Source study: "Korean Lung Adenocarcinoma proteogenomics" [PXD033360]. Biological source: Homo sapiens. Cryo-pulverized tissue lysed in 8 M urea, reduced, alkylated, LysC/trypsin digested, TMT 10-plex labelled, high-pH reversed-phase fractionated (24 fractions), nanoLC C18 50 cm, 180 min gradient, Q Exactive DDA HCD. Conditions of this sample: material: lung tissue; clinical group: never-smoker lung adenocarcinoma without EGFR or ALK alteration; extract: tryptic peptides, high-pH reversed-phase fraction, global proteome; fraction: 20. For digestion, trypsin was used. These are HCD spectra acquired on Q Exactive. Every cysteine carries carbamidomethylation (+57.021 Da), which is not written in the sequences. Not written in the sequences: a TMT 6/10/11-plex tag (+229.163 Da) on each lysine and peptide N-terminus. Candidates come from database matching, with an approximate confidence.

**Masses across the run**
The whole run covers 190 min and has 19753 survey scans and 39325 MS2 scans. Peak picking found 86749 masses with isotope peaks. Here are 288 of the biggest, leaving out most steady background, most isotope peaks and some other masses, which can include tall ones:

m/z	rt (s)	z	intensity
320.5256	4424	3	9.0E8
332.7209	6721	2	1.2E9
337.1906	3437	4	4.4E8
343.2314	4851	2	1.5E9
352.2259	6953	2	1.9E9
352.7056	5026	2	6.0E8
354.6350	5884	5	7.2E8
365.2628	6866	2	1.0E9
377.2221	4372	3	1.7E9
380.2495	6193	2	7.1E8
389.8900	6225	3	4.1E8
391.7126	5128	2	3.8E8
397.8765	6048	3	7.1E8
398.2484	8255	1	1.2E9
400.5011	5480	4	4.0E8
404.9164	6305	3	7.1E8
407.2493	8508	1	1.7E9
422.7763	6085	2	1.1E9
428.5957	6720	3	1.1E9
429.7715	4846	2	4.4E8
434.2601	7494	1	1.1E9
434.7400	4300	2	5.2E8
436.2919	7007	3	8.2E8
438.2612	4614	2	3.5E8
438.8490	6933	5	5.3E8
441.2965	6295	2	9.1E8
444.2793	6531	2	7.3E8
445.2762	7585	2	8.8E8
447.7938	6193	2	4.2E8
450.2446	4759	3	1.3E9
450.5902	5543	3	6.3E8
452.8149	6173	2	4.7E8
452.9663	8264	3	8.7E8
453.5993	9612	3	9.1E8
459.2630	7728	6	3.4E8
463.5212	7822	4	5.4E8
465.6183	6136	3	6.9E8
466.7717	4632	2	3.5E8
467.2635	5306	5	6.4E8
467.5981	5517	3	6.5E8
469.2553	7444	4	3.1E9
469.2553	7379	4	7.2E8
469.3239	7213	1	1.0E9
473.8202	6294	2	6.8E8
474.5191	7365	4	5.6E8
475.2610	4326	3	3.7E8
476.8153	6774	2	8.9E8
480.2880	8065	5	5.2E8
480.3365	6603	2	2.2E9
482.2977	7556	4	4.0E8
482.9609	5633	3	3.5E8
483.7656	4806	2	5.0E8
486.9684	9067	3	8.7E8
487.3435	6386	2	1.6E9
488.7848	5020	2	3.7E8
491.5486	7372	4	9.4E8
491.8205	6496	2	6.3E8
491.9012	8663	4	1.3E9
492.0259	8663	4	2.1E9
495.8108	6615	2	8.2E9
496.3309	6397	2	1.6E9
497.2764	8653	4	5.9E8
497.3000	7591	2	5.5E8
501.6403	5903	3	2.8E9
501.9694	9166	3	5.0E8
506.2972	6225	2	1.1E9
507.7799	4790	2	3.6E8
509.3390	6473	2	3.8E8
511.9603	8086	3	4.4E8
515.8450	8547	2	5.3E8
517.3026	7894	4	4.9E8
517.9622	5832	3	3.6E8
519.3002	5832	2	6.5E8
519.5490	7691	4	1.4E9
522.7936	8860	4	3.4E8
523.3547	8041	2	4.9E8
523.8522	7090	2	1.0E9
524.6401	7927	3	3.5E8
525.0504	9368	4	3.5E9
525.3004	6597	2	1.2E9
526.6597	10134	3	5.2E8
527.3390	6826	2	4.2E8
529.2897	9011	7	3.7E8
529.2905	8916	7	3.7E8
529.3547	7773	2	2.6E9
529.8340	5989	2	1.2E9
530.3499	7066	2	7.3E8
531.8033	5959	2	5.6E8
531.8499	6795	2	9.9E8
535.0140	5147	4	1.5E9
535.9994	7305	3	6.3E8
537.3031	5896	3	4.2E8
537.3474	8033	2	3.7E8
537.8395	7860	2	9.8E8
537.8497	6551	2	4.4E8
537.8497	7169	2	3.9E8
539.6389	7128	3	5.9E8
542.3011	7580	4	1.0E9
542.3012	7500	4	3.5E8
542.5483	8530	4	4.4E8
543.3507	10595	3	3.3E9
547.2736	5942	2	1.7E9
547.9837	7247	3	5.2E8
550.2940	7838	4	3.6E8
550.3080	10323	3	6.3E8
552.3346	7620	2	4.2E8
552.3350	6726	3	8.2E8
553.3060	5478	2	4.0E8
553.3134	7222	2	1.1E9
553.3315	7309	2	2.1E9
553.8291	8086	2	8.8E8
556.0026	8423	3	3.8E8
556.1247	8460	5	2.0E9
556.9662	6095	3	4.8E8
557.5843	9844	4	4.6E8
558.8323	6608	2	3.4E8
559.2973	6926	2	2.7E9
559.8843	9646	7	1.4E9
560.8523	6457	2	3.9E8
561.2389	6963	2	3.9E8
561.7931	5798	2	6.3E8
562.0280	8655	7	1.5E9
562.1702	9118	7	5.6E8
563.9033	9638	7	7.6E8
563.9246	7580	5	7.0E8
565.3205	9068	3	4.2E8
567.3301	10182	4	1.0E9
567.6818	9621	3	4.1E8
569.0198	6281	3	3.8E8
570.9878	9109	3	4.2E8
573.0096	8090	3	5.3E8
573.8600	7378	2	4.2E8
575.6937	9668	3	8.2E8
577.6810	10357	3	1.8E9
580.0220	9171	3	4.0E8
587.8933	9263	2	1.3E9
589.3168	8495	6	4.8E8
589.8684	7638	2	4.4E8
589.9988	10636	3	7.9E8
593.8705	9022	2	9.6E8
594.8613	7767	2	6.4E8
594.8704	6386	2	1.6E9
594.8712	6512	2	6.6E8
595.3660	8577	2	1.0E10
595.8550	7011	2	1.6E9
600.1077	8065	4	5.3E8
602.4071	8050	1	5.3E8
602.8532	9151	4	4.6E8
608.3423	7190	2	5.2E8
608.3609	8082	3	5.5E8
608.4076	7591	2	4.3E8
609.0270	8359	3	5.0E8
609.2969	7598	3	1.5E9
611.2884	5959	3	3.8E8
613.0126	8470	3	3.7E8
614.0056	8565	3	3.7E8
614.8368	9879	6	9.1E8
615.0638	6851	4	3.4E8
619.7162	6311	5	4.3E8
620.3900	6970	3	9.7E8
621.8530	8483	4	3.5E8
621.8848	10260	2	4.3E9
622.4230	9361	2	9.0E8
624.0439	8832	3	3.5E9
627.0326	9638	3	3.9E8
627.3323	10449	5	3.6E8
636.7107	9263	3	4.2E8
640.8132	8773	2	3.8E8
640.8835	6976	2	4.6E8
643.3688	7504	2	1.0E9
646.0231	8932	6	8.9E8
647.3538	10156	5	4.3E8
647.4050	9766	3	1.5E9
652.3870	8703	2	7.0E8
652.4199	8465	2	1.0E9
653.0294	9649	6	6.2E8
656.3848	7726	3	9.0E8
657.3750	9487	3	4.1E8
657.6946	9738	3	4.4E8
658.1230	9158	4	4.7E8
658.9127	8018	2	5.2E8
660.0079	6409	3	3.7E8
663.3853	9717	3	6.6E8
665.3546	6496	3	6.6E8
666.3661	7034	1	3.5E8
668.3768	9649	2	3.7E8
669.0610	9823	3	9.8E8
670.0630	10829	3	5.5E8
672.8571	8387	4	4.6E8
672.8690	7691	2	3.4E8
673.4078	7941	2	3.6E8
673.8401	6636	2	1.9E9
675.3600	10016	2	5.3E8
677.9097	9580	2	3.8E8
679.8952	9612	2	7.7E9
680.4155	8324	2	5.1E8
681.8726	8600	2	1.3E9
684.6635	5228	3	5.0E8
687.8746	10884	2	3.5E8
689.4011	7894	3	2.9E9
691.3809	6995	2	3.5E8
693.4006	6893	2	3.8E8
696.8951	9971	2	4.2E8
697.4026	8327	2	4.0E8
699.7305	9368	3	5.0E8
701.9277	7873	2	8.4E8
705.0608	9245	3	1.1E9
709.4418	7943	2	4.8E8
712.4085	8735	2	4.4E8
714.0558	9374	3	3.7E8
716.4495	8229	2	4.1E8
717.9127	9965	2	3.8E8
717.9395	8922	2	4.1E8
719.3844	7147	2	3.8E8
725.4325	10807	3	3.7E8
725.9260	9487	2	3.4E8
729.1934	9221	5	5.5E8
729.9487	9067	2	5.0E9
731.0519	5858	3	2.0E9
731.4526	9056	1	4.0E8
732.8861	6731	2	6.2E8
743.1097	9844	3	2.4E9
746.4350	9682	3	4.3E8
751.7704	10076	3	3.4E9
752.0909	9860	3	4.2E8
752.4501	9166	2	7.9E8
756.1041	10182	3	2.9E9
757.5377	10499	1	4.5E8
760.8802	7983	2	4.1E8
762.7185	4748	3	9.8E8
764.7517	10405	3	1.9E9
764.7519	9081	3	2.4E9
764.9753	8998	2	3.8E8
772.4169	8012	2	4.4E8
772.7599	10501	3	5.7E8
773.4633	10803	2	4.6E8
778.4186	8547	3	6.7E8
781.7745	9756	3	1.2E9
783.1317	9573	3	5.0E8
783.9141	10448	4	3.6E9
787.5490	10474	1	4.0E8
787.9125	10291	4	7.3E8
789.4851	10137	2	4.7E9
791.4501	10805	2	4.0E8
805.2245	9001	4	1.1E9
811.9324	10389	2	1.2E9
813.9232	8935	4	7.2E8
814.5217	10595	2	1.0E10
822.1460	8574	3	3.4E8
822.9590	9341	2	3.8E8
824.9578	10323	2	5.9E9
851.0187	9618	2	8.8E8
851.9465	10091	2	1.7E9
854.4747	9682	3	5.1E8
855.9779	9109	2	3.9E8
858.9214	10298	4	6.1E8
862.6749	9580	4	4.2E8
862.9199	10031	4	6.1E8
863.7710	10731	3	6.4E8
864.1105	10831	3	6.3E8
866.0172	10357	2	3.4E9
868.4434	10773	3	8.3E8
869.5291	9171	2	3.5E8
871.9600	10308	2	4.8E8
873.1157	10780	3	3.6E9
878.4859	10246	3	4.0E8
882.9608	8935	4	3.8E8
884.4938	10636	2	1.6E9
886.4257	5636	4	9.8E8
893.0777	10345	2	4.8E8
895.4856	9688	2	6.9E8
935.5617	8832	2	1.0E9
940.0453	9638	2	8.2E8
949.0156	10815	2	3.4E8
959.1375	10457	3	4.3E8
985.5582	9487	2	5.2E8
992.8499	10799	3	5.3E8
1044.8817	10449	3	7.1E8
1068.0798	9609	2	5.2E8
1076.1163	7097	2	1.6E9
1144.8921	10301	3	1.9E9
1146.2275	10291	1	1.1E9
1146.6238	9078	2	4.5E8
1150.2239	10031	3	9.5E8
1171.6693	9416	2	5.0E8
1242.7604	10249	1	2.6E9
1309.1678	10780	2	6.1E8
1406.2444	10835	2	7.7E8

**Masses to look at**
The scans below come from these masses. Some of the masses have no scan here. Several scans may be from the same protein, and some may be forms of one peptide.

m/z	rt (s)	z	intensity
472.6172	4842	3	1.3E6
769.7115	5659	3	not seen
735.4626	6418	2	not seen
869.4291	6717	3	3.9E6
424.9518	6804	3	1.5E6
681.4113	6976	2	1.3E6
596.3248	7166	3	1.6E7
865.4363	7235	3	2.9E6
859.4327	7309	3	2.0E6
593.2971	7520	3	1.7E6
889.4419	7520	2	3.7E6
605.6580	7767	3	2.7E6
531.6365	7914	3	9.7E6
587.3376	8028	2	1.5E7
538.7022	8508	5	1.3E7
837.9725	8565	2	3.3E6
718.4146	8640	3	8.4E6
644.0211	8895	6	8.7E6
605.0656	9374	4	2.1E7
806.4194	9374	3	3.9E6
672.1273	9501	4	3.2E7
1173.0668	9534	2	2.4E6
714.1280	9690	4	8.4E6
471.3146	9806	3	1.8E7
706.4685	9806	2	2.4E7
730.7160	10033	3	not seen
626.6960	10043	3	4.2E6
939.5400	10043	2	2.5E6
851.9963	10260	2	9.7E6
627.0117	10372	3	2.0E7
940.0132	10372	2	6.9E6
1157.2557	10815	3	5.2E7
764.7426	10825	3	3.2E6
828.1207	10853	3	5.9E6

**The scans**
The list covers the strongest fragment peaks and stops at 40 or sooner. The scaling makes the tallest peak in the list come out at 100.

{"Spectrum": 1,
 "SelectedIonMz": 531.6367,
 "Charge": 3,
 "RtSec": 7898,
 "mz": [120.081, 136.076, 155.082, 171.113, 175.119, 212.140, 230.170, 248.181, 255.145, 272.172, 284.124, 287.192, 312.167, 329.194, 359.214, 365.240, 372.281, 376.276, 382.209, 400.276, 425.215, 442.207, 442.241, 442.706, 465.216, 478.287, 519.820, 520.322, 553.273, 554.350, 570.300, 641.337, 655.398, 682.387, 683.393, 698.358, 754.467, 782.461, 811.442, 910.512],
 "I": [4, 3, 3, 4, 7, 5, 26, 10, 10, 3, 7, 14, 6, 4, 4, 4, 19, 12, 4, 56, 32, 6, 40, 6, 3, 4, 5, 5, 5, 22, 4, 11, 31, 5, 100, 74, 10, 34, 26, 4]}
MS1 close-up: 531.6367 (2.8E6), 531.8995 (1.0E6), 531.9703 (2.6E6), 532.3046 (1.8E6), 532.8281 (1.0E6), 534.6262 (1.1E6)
Peak labels: 175.119 [y1]; 272.172 [y2]; 329.194 [y3]; 442.241 [y4]; 570.300 [y5]; 641.337 [y6]; 698.358 [y7]; 811.442 [y8]; 910.512 [y9]; 287.192 [b1]; 400.276 [b2]; 554.350 [b4]; 683.393 [b5]; 782.461 [b6]; 255.145 [y2-NH3]; 312.167 [y3-NH3]; 425.215 [y4-NH3]; 553.273 [y5-NH3]; 372.281 [a2]; 655.398 [a5]; 754.467 [a6]; 155.082 [int PG]; 171.113 [int LG]; 284.124 [int PGE]; 230.170 [whole tag]
Interpretation: GLPGEVLGAQP[+15.9949]GPR
Est. probability: 0.90

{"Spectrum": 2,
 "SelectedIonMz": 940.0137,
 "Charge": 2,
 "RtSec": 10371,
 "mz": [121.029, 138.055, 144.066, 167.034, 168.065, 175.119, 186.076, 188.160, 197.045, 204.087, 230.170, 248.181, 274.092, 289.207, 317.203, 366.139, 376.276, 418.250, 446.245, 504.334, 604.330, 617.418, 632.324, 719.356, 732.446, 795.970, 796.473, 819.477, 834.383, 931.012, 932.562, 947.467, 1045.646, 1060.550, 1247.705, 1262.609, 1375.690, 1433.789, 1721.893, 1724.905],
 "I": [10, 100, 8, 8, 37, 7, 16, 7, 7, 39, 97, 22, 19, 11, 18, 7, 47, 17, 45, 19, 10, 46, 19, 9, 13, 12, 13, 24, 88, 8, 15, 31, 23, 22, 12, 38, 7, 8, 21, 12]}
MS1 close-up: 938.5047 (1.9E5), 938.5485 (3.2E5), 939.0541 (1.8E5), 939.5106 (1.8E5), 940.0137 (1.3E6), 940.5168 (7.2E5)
Peak labels: 376.276 [y1]; 504.334 [y2]; 617.418 [y3]; 732.446 [y4]; 819.477 [y5]; 932.562 [y6]; 1045.646 [y7]; 1247.705 [y9]; 1433.789 [y10]; 317.203 [b1]; 446.245 [b2]; 632.324 [b3]; 719.356 [b4]; 834.383 [b5]; 947.467 [b6]; 1060.550 [b7]; 1262.609 [b9]; 1375.690 [b10]; 289.207 [a1]; 418.250 [a2]; 604.330 [a3]; 931.012 [precursor-H2O++]; 230.170 [whole tag]
Interpretation: SEWSDLLSDLQK
Est. probability: 0.99

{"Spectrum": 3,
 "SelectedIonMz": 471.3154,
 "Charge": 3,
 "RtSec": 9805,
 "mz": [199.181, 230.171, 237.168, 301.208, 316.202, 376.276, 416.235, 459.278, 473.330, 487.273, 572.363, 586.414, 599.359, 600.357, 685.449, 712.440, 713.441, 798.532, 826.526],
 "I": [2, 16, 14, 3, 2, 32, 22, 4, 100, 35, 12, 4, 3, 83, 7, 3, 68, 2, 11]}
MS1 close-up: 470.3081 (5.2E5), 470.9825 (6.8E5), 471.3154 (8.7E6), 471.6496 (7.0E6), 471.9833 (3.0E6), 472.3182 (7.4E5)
Peak labels: 376.276 [y1]; 473.330 [y2]; 237.168 [y2++]; 586.414 [y3]; 301.208 [b1]; 416.235 [b2]; 487.273 [b3]; 600.357 [b4]; 713.441 [b5]; 826.526 [b6]; 459.278 [a3]; 572.363 [a4]; 685.449 [a5]; 798.532 [a6]; 230.171 [whole tag]
Interpretation: ADALLIIPK
Est. probability: 0.99

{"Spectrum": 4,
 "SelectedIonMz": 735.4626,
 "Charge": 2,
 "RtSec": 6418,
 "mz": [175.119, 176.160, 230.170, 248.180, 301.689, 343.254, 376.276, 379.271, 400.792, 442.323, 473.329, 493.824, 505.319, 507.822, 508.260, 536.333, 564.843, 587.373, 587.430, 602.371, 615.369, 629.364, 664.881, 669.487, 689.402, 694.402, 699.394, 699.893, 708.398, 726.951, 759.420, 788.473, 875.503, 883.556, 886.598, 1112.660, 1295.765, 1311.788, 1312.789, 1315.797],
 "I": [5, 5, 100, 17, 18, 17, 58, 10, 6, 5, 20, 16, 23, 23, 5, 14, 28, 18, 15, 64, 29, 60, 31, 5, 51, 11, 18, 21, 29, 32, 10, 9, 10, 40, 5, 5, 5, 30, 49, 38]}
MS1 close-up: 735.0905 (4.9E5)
Peak labels: 376.276 [y1]; 473.329 [y2]; 587.373 [y3]; 759.420 [y5]; 343.254 [b1]; 442.323 [b2]; 883.556 [b6]; 726.951 [precursor-NH3++]; 230.170 [whole tag]
Interpretation: IVLRGDNPK
Est. probability: 0.99

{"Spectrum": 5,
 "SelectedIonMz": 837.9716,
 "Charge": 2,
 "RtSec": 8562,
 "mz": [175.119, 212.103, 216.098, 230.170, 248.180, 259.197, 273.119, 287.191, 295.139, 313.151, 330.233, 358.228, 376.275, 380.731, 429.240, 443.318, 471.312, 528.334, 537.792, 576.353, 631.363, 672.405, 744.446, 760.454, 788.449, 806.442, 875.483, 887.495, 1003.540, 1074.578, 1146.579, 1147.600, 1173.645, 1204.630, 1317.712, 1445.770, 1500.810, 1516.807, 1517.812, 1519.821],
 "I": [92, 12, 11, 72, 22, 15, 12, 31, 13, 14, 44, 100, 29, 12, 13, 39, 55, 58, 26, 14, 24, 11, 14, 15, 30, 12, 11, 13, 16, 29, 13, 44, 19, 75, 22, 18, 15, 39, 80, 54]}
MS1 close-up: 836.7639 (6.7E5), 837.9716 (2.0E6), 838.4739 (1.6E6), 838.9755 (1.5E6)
Peak labels: 175.119 [y1]; 672.405 [y6]; 887.495 [y8]; 1147.600 [y10]; 1204.630 [y11]; 1317.712 [y12]; 287.191 [b1]; 358.228 [b2]; 471.312 [b3]; 528.334 [b4]; 788.449 [b6]; 875.483 [b7]; 1003.540 [b8]; 1074.578 [b9]; 1173.645 [b10]; 273.119 [y2-NH3]; 259.197 [a1]; 330.233 [a2]; 443.318 [a3]; 760.454 [a6]; 216.098 [int SQ]; 230.170 [whole tag]
Interpretation: GAIGPYSQAVLVDR
Est. probability: 0.99

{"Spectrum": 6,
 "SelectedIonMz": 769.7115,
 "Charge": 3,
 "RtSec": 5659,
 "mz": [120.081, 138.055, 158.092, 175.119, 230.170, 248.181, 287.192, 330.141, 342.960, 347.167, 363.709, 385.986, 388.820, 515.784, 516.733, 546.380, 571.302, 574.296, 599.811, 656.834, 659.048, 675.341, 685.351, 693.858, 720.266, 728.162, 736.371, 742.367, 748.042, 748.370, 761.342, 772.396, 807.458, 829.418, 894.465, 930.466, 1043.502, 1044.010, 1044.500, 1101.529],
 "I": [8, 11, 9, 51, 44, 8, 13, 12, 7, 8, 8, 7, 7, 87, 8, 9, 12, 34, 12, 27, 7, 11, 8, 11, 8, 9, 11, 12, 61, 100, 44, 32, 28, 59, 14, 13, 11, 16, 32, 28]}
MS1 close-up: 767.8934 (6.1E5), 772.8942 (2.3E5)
Peak labels: 175.119 [y1]; 347.167 [y3]; 574.296 [y6]; 675.341 [y7]; 772.396 [y8]; 829.418 [y9]; 930.466 [y10]; 1044.500 [y11]; 1101.529 [y12]; 287.192 [b1]; 363.709 [b5++]; 158.092 [y1-NH3]; 330.141 [y3-NH3]; 894.465 [b7-NH3]; 748.042 [precursor-CH4SO+++]; 120.081 [immonium F]; 230.170 [whole tag]; 748.370 [precursor-CH4SO+++ isotope]
Interpretation: GPRGEQGFM[+15.9949]GNTGPTGAVGDR isolated at M+1
Est. probability: 0.99

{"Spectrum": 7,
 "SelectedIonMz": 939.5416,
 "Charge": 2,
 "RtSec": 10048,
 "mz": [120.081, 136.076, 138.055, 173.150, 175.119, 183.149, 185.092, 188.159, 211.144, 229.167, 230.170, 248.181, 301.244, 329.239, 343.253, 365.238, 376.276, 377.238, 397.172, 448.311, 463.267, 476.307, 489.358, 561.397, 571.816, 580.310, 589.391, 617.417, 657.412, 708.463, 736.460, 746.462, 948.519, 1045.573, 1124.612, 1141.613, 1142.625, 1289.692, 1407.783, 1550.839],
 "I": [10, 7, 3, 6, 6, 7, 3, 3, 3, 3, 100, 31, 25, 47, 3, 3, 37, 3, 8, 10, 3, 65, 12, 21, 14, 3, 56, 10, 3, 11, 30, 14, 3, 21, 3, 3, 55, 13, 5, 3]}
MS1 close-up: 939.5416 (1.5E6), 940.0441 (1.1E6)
Peak labels: 376.276 [y1]; 489.358 [y2]; 617.417 [y3]; 746.462 [y4]; 948.519 [y6]; 1045.573 [y7]; 1142.625 [y8]; 571.816 [y8++]; 1289.692 [y9]; 329.239 [b1]; 476.307 [b2]; 589.391 [b3]; 736.460 [b4]; 1124.612 [y8-H2O]; 301.244 [a1]; 448.311 [a2]; 561.397 [a3]; 708.463 [a4]; 185.092 [int PS]; 397.172 [int PPSD]; 120.081 [immonium F]; 230.170 [whole tag]
Interpretation: VFIFPPSDEQLK
Est. probability: 0.99

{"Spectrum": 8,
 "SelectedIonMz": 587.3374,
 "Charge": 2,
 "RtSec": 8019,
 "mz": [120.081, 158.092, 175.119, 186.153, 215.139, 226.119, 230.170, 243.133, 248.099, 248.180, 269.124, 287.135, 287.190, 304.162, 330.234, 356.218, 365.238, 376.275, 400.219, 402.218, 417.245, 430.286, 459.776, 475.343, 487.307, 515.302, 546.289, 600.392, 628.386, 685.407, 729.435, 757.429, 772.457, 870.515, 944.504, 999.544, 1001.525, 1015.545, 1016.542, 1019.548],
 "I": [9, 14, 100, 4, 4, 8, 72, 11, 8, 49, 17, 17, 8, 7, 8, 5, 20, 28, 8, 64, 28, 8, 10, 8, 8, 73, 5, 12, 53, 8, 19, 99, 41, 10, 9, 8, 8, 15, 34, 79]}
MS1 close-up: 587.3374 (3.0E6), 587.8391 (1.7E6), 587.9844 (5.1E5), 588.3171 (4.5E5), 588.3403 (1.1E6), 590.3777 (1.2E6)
Peak labels: 175.119 [y1]; 304.162 [y2]; 417.245 [y3]; 546.289 [y4]; 772.457 [y6]; 287.190 [b1]; 402.218 [b2]; 515.302 [b3]; 628.386 [b4]; 757.429 [b5]; 870.515 [b6]; 158.092 [y1-NH3]; 287.135 [y2-NH3]; 400.219 [y3-NH3]; 487.307 [a3]; 600.392 [a4]; 729.435 [a5]; 215.139 [int IE-CO]; 243.133 [int IE]; 356.218 [int LIE]; 230.170 [whole tag]
Interpretation: GDLIEIER
Est. probability: 0.99

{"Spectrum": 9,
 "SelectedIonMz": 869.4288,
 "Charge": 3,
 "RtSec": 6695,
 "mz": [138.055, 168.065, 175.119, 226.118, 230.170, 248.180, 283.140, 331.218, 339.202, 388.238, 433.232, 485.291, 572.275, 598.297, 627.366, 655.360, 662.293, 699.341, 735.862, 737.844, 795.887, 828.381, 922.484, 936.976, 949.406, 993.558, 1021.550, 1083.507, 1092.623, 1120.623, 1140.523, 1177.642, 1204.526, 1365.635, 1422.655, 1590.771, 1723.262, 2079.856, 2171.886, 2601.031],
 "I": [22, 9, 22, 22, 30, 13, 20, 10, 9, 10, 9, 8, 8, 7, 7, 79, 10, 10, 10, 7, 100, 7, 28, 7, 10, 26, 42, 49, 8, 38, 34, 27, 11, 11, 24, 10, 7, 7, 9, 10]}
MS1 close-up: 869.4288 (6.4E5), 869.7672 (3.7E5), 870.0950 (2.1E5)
Peak labels: 175.119 [y1]; 662.293 [y6]; 949.406 [y9]; 1204.526 [y12]; 331.218 [b1]; 388.238 [b2]; 485.291 [b3]; 655.360 [b5]; 922.484 [b8]; 1021.550 [b9]; 1120.623 [b10]; 1177.642 [b11]; 598.297 [y6-CH4SO]; 699.341 [y7-CH4SO]; 828.381 [y8-CH4SO]; 1083.507 [y11-CH4SO]; 1140.523 [y12-CH4SO]; 1365.635 [y14-CH4SO]; 1422.655 [y15-CH4SO]; 627.366 [a5]; 993.558 [a9]; 1092.623 [a10]; 283.140 [int GPQ]; 230.170 [whole tag]
Interpretation: TGPP[+15.9949]GPP[+15.9949]GVVGPQGPTGETGPM[+15.9949]GER
Est. probability: 0.60
Next best: TGPP[+15.9949]GPP[+15.9949]GVVGPQGPTGETGP[+15.9949]MGER (0.10)

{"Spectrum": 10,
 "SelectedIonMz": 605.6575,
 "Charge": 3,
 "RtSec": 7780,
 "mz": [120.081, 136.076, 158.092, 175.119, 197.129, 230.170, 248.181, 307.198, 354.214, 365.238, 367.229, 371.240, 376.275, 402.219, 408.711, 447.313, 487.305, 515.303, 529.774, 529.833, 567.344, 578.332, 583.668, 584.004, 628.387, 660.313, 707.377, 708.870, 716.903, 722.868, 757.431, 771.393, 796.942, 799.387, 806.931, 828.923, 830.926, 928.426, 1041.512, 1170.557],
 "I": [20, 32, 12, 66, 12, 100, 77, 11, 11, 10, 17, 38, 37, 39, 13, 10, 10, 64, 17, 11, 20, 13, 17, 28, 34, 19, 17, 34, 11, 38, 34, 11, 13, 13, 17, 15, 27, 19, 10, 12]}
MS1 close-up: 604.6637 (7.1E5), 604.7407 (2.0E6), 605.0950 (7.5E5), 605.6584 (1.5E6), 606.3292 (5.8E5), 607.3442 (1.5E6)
Compared with scan 8, this peptide measures about 641.29 Da heavier. Recurring here: scan 8's b2, b3, b4, b5 and y1.
Peak labels: 175.119 [y1]; 371.240 [y3]; 660.313 [y5]; 408.711 [y6++]; 529.774 [y8++]; 707.377 [y11++]; 402.219 [b2]; 515.303 [b3]; 628.387 [b4]; 757.431 [b5]; 578.332 [b8++]; 722.868 [b10++]; 771.393 [b11++]; 158.092 [y1-NH3]; 354.214 [y3-NH3]; 799.387 [y6-NH3]; 928.426 [y7-NH3]; 1041.512 [y8-NH3]; 1170.557 [y9-NH3]; 487.305 [a3]; 197.129 [int PV]; 230.170 [whole tag]
Interpretation: GDLIEIERCEPVR
Est. probability: 0.99

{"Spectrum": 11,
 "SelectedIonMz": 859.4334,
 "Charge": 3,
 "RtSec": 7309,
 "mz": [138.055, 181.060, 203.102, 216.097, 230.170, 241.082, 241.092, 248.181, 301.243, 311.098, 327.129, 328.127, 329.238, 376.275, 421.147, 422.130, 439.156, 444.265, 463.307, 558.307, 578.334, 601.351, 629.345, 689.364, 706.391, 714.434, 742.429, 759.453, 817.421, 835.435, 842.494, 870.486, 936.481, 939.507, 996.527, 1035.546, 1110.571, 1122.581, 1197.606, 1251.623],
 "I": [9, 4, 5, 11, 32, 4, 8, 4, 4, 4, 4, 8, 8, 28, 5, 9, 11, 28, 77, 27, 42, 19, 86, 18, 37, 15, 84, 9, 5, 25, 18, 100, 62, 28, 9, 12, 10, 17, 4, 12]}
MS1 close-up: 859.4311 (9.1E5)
Peak labels: 376.275 [y1]; 463.307 [y2]; 578.334 [y3]; 706.391 [y4]; 835.435 [y5]; 936.481 [y6]; 1035.546 [y7]; 1122.581 [y8]; 1251.623 [y9]; 329.238 [b1]; 444.265 [b2]; 558.307 [b3]; 629.345 [b4]; 742.429 [b5]; 870.486 [b6]; 939.507 [b7]; 996.527 [b8]; 1110.571 [b9]; 1197.606 [b10]; 689.364 [y4-NH3]; 817.421 [y5-H2O]; 301.243 [a1]; 601.351 [a4]; 714.434 [a5]; 842.494 [a6]; 216.097 [int SQ]; 241.092 [int S[-18.0106]GN]; 328.127 [int S[-18.0106]GNS]; 230.170 [whole tag]
Interpretation: VDNALQS[-18.0106]GNSQESVTEQDSK
Est. probability: 0.85

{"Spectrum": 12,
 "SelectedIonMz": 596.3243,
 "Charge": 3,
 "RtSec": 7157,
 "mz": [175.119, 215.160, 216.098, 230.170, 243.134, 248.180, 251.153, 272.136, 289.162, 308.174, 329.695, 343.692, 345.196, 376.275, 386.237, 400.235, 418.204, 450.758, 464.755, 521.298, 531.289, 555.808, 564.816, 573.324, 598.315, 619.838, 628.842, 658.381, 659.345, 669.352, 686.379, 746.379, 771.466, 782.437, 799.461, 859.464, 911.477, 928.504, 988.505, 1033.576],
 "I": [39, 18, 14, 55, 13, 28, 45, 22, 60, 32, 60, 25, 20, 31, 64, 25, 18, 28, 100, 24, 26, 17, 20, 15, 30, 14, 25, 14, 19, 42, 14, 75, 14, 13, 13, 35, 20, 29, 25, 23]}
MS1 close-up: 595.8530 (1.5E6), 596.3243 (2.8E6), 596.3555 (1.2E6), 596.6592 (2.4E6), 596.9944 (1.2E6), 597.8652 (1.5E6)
Peak labels: 175.119 [y1]; 289.162 [y2]; 418.204 [y3]; 531.289 [y4]; 659.345 [y5]; 746.379 [y6]; 859.464 [y7]; 988.505 [y8]; 251.153 [b2++]; 308.174 [b3++]; 686.379 [b4]; 343.692 [b4++]; 799.461 [b5]; 400.235 [b5++]; 928.504 [b6]; 464.755 [b6++]; 521.298 [b7++]; 564.816 [b8++]; 628.842 [b9++]; 272.136 [y2-NH3]; 598.315 [b3-NH3]; 669.352 [b4-NH3]; 782.437 [b5-NH3]; 911.477 [b6-NH3]; 555.808 [b8-H2O++]; 619.838 [b9-H2O++]; 658.381 [a4]; 771.466 [a5]; 216.098 [int SQ]; 243.134 [int LE]; 230.170 [whole tag]
Interpretation: RDNALELSQLENR
Est. probability: 0.99

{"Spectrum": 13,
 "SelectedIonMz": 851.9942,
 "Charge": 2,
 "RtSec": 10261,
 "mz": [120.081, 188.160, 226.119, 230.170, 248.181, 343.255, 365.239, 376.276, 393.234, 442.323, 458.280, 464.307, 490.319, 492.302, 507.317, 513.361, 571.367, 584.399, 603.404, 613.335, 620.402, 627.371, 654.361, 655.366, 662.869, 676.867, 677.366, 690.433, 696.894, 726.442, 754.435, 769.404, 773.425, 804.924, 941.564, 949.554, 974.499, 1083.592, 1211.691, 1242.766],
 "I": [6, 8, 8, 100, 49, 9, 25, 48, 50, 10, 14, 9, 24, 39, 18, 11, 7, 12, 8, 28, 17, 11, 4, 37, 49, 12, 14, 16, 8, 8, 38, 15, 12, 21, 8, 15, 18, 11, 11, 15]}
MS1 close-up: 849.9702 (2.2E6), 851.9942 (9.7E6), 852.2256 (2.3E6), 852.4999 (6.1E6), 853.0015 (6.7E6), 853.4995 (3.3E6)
Peak labels: 376.276 [y1]; 507.317 [y2]; 620.402 [y3]; 949.554 [y6]; 1211.691 [y8]; 393.234 [b1]; 492.302 [b2]; 655.366 [b3]; 754.435 [b4]; 1083.592 [b7]; 365.239 [a1]; 464.307 [a2]; 627.371 [a3]; 726.442 [a4]; 230.170 [whole tag]
Interpretation: YVYVVTELMK
Est. probability: 0.99

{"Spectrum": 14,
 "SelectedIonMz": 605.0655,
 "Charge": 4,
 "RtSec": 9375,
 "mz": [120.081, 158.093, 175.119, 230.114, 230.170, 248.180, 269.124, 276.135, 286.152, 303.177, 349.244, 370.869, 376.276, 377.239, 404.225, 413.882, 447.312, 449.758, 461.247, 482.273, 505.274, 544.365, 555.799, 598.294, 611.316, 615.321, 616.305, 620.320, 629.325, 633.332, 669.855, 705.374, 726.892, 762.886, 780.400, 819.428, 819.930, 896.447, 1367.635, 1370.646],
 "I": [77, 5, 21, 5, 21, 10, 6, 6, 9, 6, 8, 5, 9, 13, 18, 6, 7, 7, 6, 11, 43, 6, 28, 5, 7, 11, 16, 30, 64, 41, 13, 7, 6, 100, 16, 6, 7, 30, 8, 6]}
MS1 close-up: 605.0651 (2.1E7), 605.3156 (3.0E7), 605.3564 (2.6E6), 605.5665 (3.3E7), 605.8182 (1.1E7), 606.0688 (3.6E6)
Peak labels: 175.119 [y1]; 303.177 [y2]; 404.225 [y3]; 505.274 [y4]; 633.332 [y5]; 780.400 [y6]; 377.239 [b1]; 629.325 [b3]; 449.758 [b5++]; 555.799 [b7++]; 370.869 [b7+++]; 620.320 [b8++]; 413.882 [b8+++]; 669.855 [b9++]; 705.374 [b10++]; 762.886 [b11++]; 819.428 [b12++]; 158.093 [y1-NH3]; 286.152 [y2-NH3]; 615.321 [y5-H2O]; 616.305 [y5-NH3]; 611.316 [b3-H2O]; 349.244 [a1]; 230.114 [int QT]; 276.135 [int FQ]; 482.273 [int DLRP]; 120.081 [immonium F]; 230.170 [whole tag]; 819.930 [b12++ isotope]
Interpretation: FHDLRPDEVADLFQTTQR
Est. probability: 0.99

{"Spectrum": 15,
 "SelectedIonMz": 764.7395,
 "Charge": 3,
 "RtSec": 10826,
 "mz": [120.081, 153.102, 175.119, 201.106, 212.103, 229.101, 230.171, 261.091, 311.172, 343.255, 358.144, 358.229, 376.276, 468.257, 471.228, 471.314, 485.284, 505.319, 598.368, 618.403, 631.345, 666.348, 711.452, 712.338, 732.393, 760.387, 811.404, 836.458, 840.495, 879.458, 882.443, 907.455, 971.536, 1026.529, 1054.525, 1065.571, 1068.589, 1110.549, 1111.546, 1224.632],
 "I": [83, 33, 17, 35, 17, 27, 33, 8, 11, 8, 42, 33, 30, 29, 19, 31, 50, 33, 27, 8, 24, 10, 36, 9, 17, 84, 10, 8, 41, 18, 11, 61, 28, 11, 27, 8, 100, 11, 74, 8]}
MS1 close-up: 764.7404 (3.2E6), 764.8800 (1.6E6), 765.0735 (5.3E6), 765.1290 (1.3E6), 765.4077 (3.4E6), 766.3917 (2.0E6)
Peak labels: 175.119 [y1]; 485.284 [y4]; 598.368 [y5]; 711.452 [y6]; 840.495 [y7]; 971.536 [y8]; 1068.589 [y9]; 358.229 [b1]; 471.314 [b2]; 631.345 [b3]; 760.387 [b4]; 907.455 [b5]; 1054.525 [b6]; 1111.546 [b7]; 1224.632 [b8]; 468.257 [y4-NH3]; 732.393 [a4]; 879.458 [a5]; 1026.529 [a6]; 201.106 [int PM-CO]; 212.103 [int PN]; 229.101 [int PM]; 261.091 [int ME]; 311.172 [int PNV]; 358.144 [int PME]; 471.228 [int IPME]; 120.081 [immonium F]; 230.171 [whole tag]
Interpretation: QLCEFFGIPMEILPNVR
Est. probability: 0.99

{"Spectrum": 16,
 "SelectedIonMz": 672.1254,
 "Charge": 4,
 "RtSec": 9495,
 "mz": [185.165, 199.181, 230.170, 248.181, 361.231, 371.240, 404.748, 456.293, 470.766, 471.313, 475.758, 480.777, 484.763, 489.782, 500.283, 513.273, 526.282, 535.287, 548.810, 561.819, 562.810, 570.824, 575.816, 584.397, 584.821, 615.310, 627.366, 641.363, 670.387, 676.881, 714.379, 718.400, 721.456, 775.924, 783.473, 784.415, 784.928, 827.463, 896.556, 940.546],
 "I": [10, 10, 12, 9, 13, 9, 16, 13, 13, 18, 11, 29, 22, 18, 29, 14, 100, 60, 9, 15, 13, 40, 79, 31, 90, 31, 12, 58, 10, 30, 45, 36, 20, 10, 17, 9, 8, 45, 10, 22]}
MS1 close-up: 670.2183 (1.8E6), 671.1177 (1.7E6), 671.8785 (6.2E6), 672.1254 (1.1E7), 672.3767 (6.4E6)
Peak labels: 471.313 [b2]; 584.397 [b3]; 721.456 [b4]; 361.231 [b4++]; 404.748 [b5++]; 484.763 [b6++]; 535.287 [b7++]; 584.821 [b8++]; 641.363 [b9++]; 676.881 [b10++]; 371.240 [y3-CH4SO]; 500.283 [y4-CH4SO]; 615.310 [y5-CH4SO]; 714.379 [y6-CH4SO]; 827.463 [y7-CH4SO]; 940.546 [y8-CH4SO]; 475.758 [b6-H2O++]; 526.282 [b7-H2O++]; 575.816 [b8-H2O++]; 718.400 [b11-H2O++]; 230.170 [whole tag]
Interpretation: QLLHSCTVIATNILLVDEIM[+15.9949]R isolated at M+1
Est. probability: 0.95

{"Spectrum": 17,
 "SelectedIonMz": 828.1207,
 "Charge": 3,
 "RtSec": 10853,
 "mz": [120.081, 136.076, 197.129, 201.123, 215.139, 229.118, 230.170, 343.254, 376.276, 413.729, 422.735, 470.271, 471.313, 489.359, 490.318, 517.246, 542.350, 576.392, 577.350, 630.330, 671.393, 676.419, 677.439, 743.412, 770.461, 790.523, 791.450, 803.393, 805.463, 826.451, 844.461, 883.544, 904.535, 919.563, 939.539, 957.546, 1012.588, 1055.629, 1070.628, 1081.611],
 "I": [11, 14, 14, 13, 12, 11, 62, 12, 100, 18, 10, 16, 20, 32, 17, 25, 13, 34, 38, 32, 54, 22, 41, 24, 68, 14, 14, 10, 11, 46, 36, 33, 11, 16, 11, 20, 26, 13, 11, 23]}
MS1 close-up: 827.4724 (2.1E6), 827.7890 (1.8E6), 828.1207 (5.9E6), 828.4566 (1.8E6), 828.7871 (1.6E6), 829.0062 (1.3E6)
Peak labels: -
Interpretation: unidentified

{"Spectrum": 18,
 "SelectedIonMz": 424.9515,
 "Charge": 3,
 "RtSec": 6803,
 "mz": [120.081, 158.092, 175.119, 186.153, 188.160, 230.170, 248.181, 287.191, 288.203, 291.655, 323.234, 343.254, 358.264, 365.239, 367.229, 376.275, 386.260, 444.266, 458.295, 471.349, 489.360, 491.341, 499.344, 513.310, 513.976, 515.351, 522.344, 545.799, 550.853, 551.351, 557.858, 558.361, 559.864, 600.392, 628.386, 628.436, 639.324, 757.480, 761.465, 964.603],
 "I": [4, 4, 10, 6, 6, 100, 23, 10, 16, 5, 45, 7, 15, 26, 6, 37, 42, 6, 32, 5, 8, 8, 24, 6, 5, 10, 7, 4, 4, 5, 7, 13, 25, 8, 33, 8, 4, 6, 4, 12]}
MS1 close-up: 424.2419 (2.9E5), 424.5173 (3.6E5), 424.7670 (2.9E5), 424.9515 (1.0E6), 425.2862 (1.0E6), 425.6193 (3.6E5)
Peak labels: 376.275 [y1]; 323.234 [y3++]; 287.191 [b1]; 386.260 [b2]; 499.344 [b3]; 628.386 [b4]; 515.351 [y2-NH3]; 628.436 [y3-NH3]; 757.480 [y4-NH3]; 358.264 [a2]; 471.349 [a3]; 600.392 [a4]; 230.170 [whole tag]
Interpretation: GVIELRK
Est. probability: 0.98

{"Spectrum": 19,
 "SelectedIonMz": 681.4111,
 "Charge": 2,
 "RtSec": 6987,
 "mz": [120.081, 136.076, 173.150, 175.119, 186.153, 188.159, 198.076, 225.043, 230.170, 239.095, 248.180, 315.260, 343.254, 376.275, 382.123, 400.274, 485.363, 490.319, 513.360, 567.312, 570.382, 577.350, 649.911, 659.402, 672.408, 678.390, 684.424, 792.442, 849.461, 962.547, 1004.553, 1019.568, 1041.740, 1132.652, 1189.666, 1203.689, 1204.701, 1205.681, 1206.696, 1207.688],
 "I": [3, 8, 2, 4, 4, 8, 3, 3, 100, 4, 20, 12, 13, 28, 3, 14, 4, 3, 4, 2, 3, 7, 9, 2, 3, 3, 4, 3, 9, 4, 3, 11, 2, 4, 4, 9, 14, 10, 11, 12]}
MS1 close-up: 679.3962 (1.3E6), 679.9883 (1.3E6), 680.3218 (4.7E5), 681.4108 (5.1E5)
Peak labels: 376.275 [y1]; 490.319 [y2]; 577.350 [y3]; 792.442 [y5]; 849.461 [y6]; 962.547 [y7]; 1019.568 [y8]; 343.254 [b1]; 400.274 [b2]; 513.360 [b3]; 570.382 [b4]; 684.424 [b5]; 315.260 [a1]; 485.363 [a3]; 672.408 [precursor-H2O++]; 230.170 [whole tag]
Interpretation: LGLGNTSNK
Est. probability: 0.99

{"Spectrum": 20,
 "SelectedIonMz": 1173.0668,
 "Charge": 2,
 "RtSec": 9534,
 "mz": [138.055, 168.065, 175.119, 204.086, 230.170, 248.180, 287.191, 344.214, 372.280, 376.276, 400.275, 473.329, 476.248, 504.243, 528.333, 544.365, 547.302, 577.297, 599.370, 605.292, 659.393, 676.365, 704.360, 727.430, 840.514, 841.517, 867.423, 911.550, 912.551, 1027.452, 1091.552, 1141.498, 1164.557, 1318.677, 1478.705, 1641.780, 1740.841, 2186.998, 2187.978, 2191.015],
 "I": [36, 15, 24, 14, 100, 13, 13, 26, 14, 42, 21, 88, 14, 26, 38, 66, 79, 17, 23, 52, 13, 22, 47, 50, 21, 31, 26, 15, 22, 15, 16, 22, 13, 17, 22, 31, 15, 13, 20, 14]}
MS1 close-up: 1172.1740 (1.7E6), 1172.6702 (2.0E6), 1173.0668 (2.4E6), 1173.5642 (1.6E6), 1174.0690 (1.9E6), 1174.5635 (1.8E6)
Peak labels: 175.119 [y1]; 547.302 [y4]; 1091.552 [y10]; 1318.677 [y13]; 1478.705 [y14]; 1641.780 [y15]; 1740.841 [y16]; 344.214 [b1]; 504.243 [b2]; 605.292 [b3]; 704.360 [b4]; 867.423 [b5]; 1027.452 [b6]; 1141.498 [b8]; 476.248 [a2]; 577.297 [a3]; 676.365 [a4]; 1164.557 [precursor-NH3++]; 230.170 [whole tag]
Interpretation: NCTVYCGGIASGLTDQLMR
Est. probability: 0.99

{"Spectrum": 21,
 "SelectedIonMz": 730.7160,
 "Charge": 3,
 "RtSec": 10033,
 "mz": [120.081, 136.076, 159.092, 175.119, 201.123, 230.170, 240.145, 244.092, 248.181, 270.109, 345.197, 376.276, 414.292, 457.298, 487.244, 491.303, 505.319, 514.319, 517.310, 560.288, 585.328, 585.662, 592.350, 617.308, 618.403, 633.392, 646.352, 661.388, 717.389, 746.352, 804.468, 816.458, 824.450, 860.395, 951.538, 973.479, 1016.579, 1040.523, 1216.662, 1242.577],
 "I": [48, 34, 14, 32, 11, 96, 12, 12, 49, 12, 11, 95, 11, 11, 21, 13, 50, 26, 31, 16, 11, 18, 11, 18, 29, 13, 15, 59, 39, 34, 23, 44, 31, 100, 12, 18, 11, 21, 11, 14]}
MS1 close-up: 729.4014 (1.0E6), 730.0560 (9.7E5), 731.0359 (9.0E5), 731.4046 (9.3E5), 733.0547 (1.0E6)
Peak labels: 376.276 [y1]; 505.319 [y2]; 618.403 [y3]; 804.468 [y5]; 951.538 [y6]; 457.298 [b2]; 514.319 [b3]; 661.388 [b4]; 824.450 [b5]; 1040.523 [b7]; 633.392 [a4]; 120.081 [immonium F]; 136.076 [immonium Y]; 230.170 [whole tag]
Interpretation: NLGFYTDQAFGELEK
Est. probability: 0.90
Likely co-fragmented peptide: DTNGENIAESLVAEGLATR (3+, m/z 730.38): 175.119 [y1]; 517.310 [y5]; 560.288 [b3]; 617.308 [b4]; 646.352 [y6]; 717.389 [y7]; 746.352 [b5]; 816.458 [y8]; 860.395 [b6]; 973.479 [b7]; 1016.579 [y10]; 1216.662 [y12]

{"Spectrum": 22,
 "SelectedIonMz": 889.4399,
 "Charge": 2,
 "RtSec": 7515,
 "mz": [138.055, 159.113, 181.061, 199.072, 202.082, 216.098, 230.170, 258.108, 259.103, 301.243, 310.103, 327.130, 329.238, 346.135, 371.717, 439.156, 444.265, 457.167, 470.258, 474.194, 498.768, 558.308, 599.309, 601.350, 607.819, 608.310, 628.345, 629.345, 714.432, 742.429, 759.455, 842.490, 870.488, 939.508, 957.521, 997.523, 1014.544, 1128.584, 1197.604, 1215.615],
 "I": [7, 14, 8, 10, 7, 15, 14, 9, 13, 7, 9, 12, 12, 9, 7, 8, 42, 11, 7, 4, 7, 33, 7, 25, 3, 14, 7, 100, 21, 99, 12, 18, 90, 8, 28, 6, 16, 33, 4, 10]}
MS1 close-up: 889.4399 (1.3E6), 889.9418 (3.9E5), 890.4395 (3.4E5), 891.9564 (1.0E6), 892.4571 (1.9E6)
Against scan 11, this peptide measures about 798.41 Da lighter. Shared peaks include scan 11's b1, b2, b3, b4, b5 and b6.
Peak labels: 329.238 [b1]; 444.265 [b2]; 558.308 [b3]; 629.345 [b4]; 742.429 [b5]; 870.488 [b6]; 957.521 [b7]; 1014.544 [b8]; 1128.584 [b9]; 1215.615 [b10]; 939.508 [b7-H2O]; 997.523 [b8-NH3]; 1197.604 [b10-H2O]; 301.243 [a1]; 601.350 [a4]; 714.432 [a5]; 842.490 [a6]; 202.082 [int NS]; 216.098 [int QS]; 258.108 [int QE]; 259.103 [int SGN]; 346.135 [int SGNS]; 230.170 [whole tag]
Interpretation: VDNALQSGNSQESVT
Est. probability: 0.99

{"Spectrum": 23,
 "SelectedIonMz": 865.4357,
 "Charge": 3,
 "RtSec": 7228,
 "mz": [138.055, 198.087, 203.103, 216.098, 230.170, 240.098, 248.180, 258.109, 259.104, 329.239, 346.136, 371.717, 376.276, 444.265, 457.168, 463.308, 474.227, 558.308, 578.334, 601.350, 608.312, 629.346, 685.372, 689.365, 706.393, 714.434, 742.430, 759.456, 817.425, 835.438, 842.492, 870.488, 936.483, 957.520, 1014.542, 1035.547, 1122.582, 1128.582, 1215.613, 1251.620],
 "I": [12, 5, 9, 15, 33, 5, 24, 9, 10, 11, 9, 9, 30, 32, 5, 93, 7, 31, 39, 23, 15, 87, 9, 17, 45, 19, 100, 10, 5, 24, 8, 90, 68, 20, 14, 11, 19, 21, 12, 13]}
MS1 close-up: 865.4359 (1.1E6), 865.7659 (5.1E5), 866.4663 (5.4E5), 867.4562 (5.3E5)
Relative to scan 11, this peptide measures about 18.01 Da heavier. The peaks in common include scan 11's y2, y3, y4, y5, y6, y7, y8 and y9. Moved by the same mass: that scan's b7 to 957.520, b8 to 1014.542, b9 to 1128.582, b10 to 1215.613.
Peak labels: 376.276 [y1]; 463.308 [y2]; 578.334 [y3]; 706.393 [y4]; 835.438 [y5]; 936.483 [y6]; 1035.547 [y7]; 1122.582 [y8]; 1251.620 [y9]; 329.239 [b1]; 444.265 [b2]; 558.308 [b3]; 629.346 [b4]; 742.430 [b5]; 870.488 [b6]; 957.520 [b7]; 1014.542 [b8]; 1128.582 [b9]; 1215.613 [b10]; 689.365 [y4-NH3]; 817.425 [y5-H2O]; 601.350 [a4]; 714.434 [a5]; 842.492 [a6]; 198.087 [int QS-H2O]; 216.098 [int QS]; 240.098 [int QE-H2O]; 258.109 [int QE]; 259.104 [int SGN]; 346.136 [int SGNS]; 230.170 [whole tag]
Interpretation: VDNALQSGNSQESVTEQDSK
Est. probability: 0.99

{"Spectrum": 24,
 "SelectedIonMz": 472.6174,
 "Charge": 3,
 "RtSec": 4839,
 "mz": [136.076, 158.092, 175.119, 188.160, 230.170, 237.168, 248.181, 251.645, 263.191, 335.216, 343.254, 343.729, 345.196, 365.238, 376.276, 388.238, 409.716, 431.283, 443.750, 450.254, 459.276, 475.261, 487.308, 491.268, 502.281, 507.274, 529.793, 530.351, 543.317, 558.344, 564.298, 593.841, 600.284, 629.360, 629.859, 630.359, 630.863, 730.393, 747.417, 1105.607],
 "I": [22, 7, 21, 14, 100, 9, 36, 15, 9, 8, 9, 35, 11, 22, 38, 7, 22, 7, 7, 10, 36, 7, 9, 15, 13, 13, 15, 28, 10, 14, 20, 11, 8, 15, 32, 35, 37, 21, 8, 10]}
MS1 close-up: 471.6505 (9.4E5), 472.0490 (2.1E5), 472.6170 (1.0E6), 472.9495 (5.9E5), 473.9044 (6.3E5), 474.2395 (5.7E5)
Peak labels: 376.276 [y1]; 237.168 [y2++]; 530.351 [y3]; 343.729 [y4++]; 543.317 [y9++]; 388.238 [b2]; 459.276 [b3]; 558.344 [b4]; 730.393 [b6]; 443.750 [b7++]; 335.216 [y4-NH3++]; 431.283 [a3]; 230.170 [whole tag]
Interpretation: TGAVGDRGPK
Est. probability: 0.99

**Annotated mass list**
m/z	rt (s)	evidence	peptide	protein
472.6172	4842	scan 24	TGAVGDRGPK	COL4A2
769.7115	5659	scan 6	GPRGEQGFM[+15.9949]GNTGPTGAVGDR isolated at M+1	COL4A2
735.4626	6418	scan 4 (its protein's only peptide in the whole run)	IVLRGDNPK	SPCS3 (rests on one peptide)
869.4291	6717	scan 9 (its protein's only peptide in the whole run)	TGPP[+15.9949]GPP[+15.9949]GVVGPQGPTGETGPM[+15.9949]GER (uncertain)	COL5A1, if the peptide is right (rests on one peptide)
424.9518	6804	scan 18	GVIELRK	IFI44
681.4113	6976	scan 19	LGLGNTSNK	HERC1
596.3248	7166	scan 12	RDNALELSQLENR	ANGPTL2
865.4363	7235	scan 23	VDNALQSGNSQESVTEQDSK	IGKC (or a close relative)
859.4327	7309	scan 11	VDNALQS[-18.0106]GNSQESVTEQDSK	IGKC (or a close relative)
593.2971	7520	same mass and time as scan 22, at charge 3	VDNALQSGNSQESVT	IGKC (or a close relative)
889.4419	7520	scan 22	VDNALQSGNSQESVT	IGKC (or a close relative)
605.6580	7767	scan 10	GDLIEIERCEPVR	IFI44
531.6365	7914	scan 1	GLPGEVLGAQP[+15.9949]GPR	COL4A2
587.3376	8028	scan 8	GDLIEIER	IFI44
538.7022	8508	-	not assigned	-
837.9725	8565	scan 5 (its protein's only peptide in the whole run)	GAIGPYSQAVLVDR	RIDA (rests on one peptide)
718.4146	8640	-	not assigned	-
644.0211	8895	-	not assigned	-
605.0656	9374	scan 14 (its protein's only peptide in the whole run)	FHDLRPDEVADLFQTTQR	FHIT (rests on one peptide)
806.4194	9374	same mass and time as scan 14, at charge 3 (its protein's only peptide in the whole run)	FHDLRPDEVADLFQTTQR	FHIT (rests on one peptide)
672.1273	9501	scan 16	QLLHSCTVIATNILLVDEIM[+15.9949]R isolated at M+1	CCT6A (or a close relative)
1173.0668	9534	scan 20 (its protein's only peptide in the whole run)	NCTVYCGGIASGLTDQLMR	TIAL1 (rests on one peptide)
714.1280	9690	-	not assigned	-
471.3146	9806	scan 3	ADALLIIPK	CCT6A (or a close relative)
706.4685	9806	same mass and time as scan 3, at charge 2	ADALLIIPK	CCT6A (or a close relative)
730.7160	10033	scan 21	NLGFYTDQAFGELEK	HERC1
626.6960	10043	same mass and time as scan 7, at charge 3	VFIFPPSDEQLK	IGKC (or a close relative)
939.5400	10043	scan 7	VFIFPPSDEQLK	IGKC (or a close relative)
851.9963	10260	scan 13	YVYVVTELMK	RPS6KA3
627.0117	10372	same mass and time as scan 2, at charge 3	SEWSDLLSDLQK	PFKM
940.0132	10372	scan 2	SEWSDLLSDLQK	PFKM
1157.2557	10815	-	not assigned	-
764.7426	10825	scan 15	QLCEFFGIPMEILPNVR	GK
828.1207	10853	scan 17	not assigned	-

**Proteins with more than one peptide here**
- Scans 1, 6 and 24: 3 peptides of Collagen alpha-2(IV) chain (COL4A2, P08572). These scans cover residues 771-784 and 1347-1370 of its 1712 residues.
- Scans 3 and 16: 2 peptides of T-complex protein 1 subunit zeta (CCT6A, P40227). These scans cover residues 441-449 and 503-523 of its 531 residues. Each could also come from a close relative.
- Scans 7, 11, 22 and 23: 3 peptides of Immunoglobulin kappa constant (IGKC, P01834). These scans cover residues 8-19 and 43-62 of its 107 residues. Each could also come from a close relative.
- Scans 8, 10 and 18: 3 peptides of Interferon-induced protein 44 (IFI44, Q8TCB0). These scans cover residues 162-168 and 357-369 of its 444 residues.
- Scans 19 and 21: 2 peptides of Probable E3 ubiquitin-protein ligase HERC1 (HERC1, Q15751). These scans cover residues 951-965 and 4166-4174 of its 4861 residues.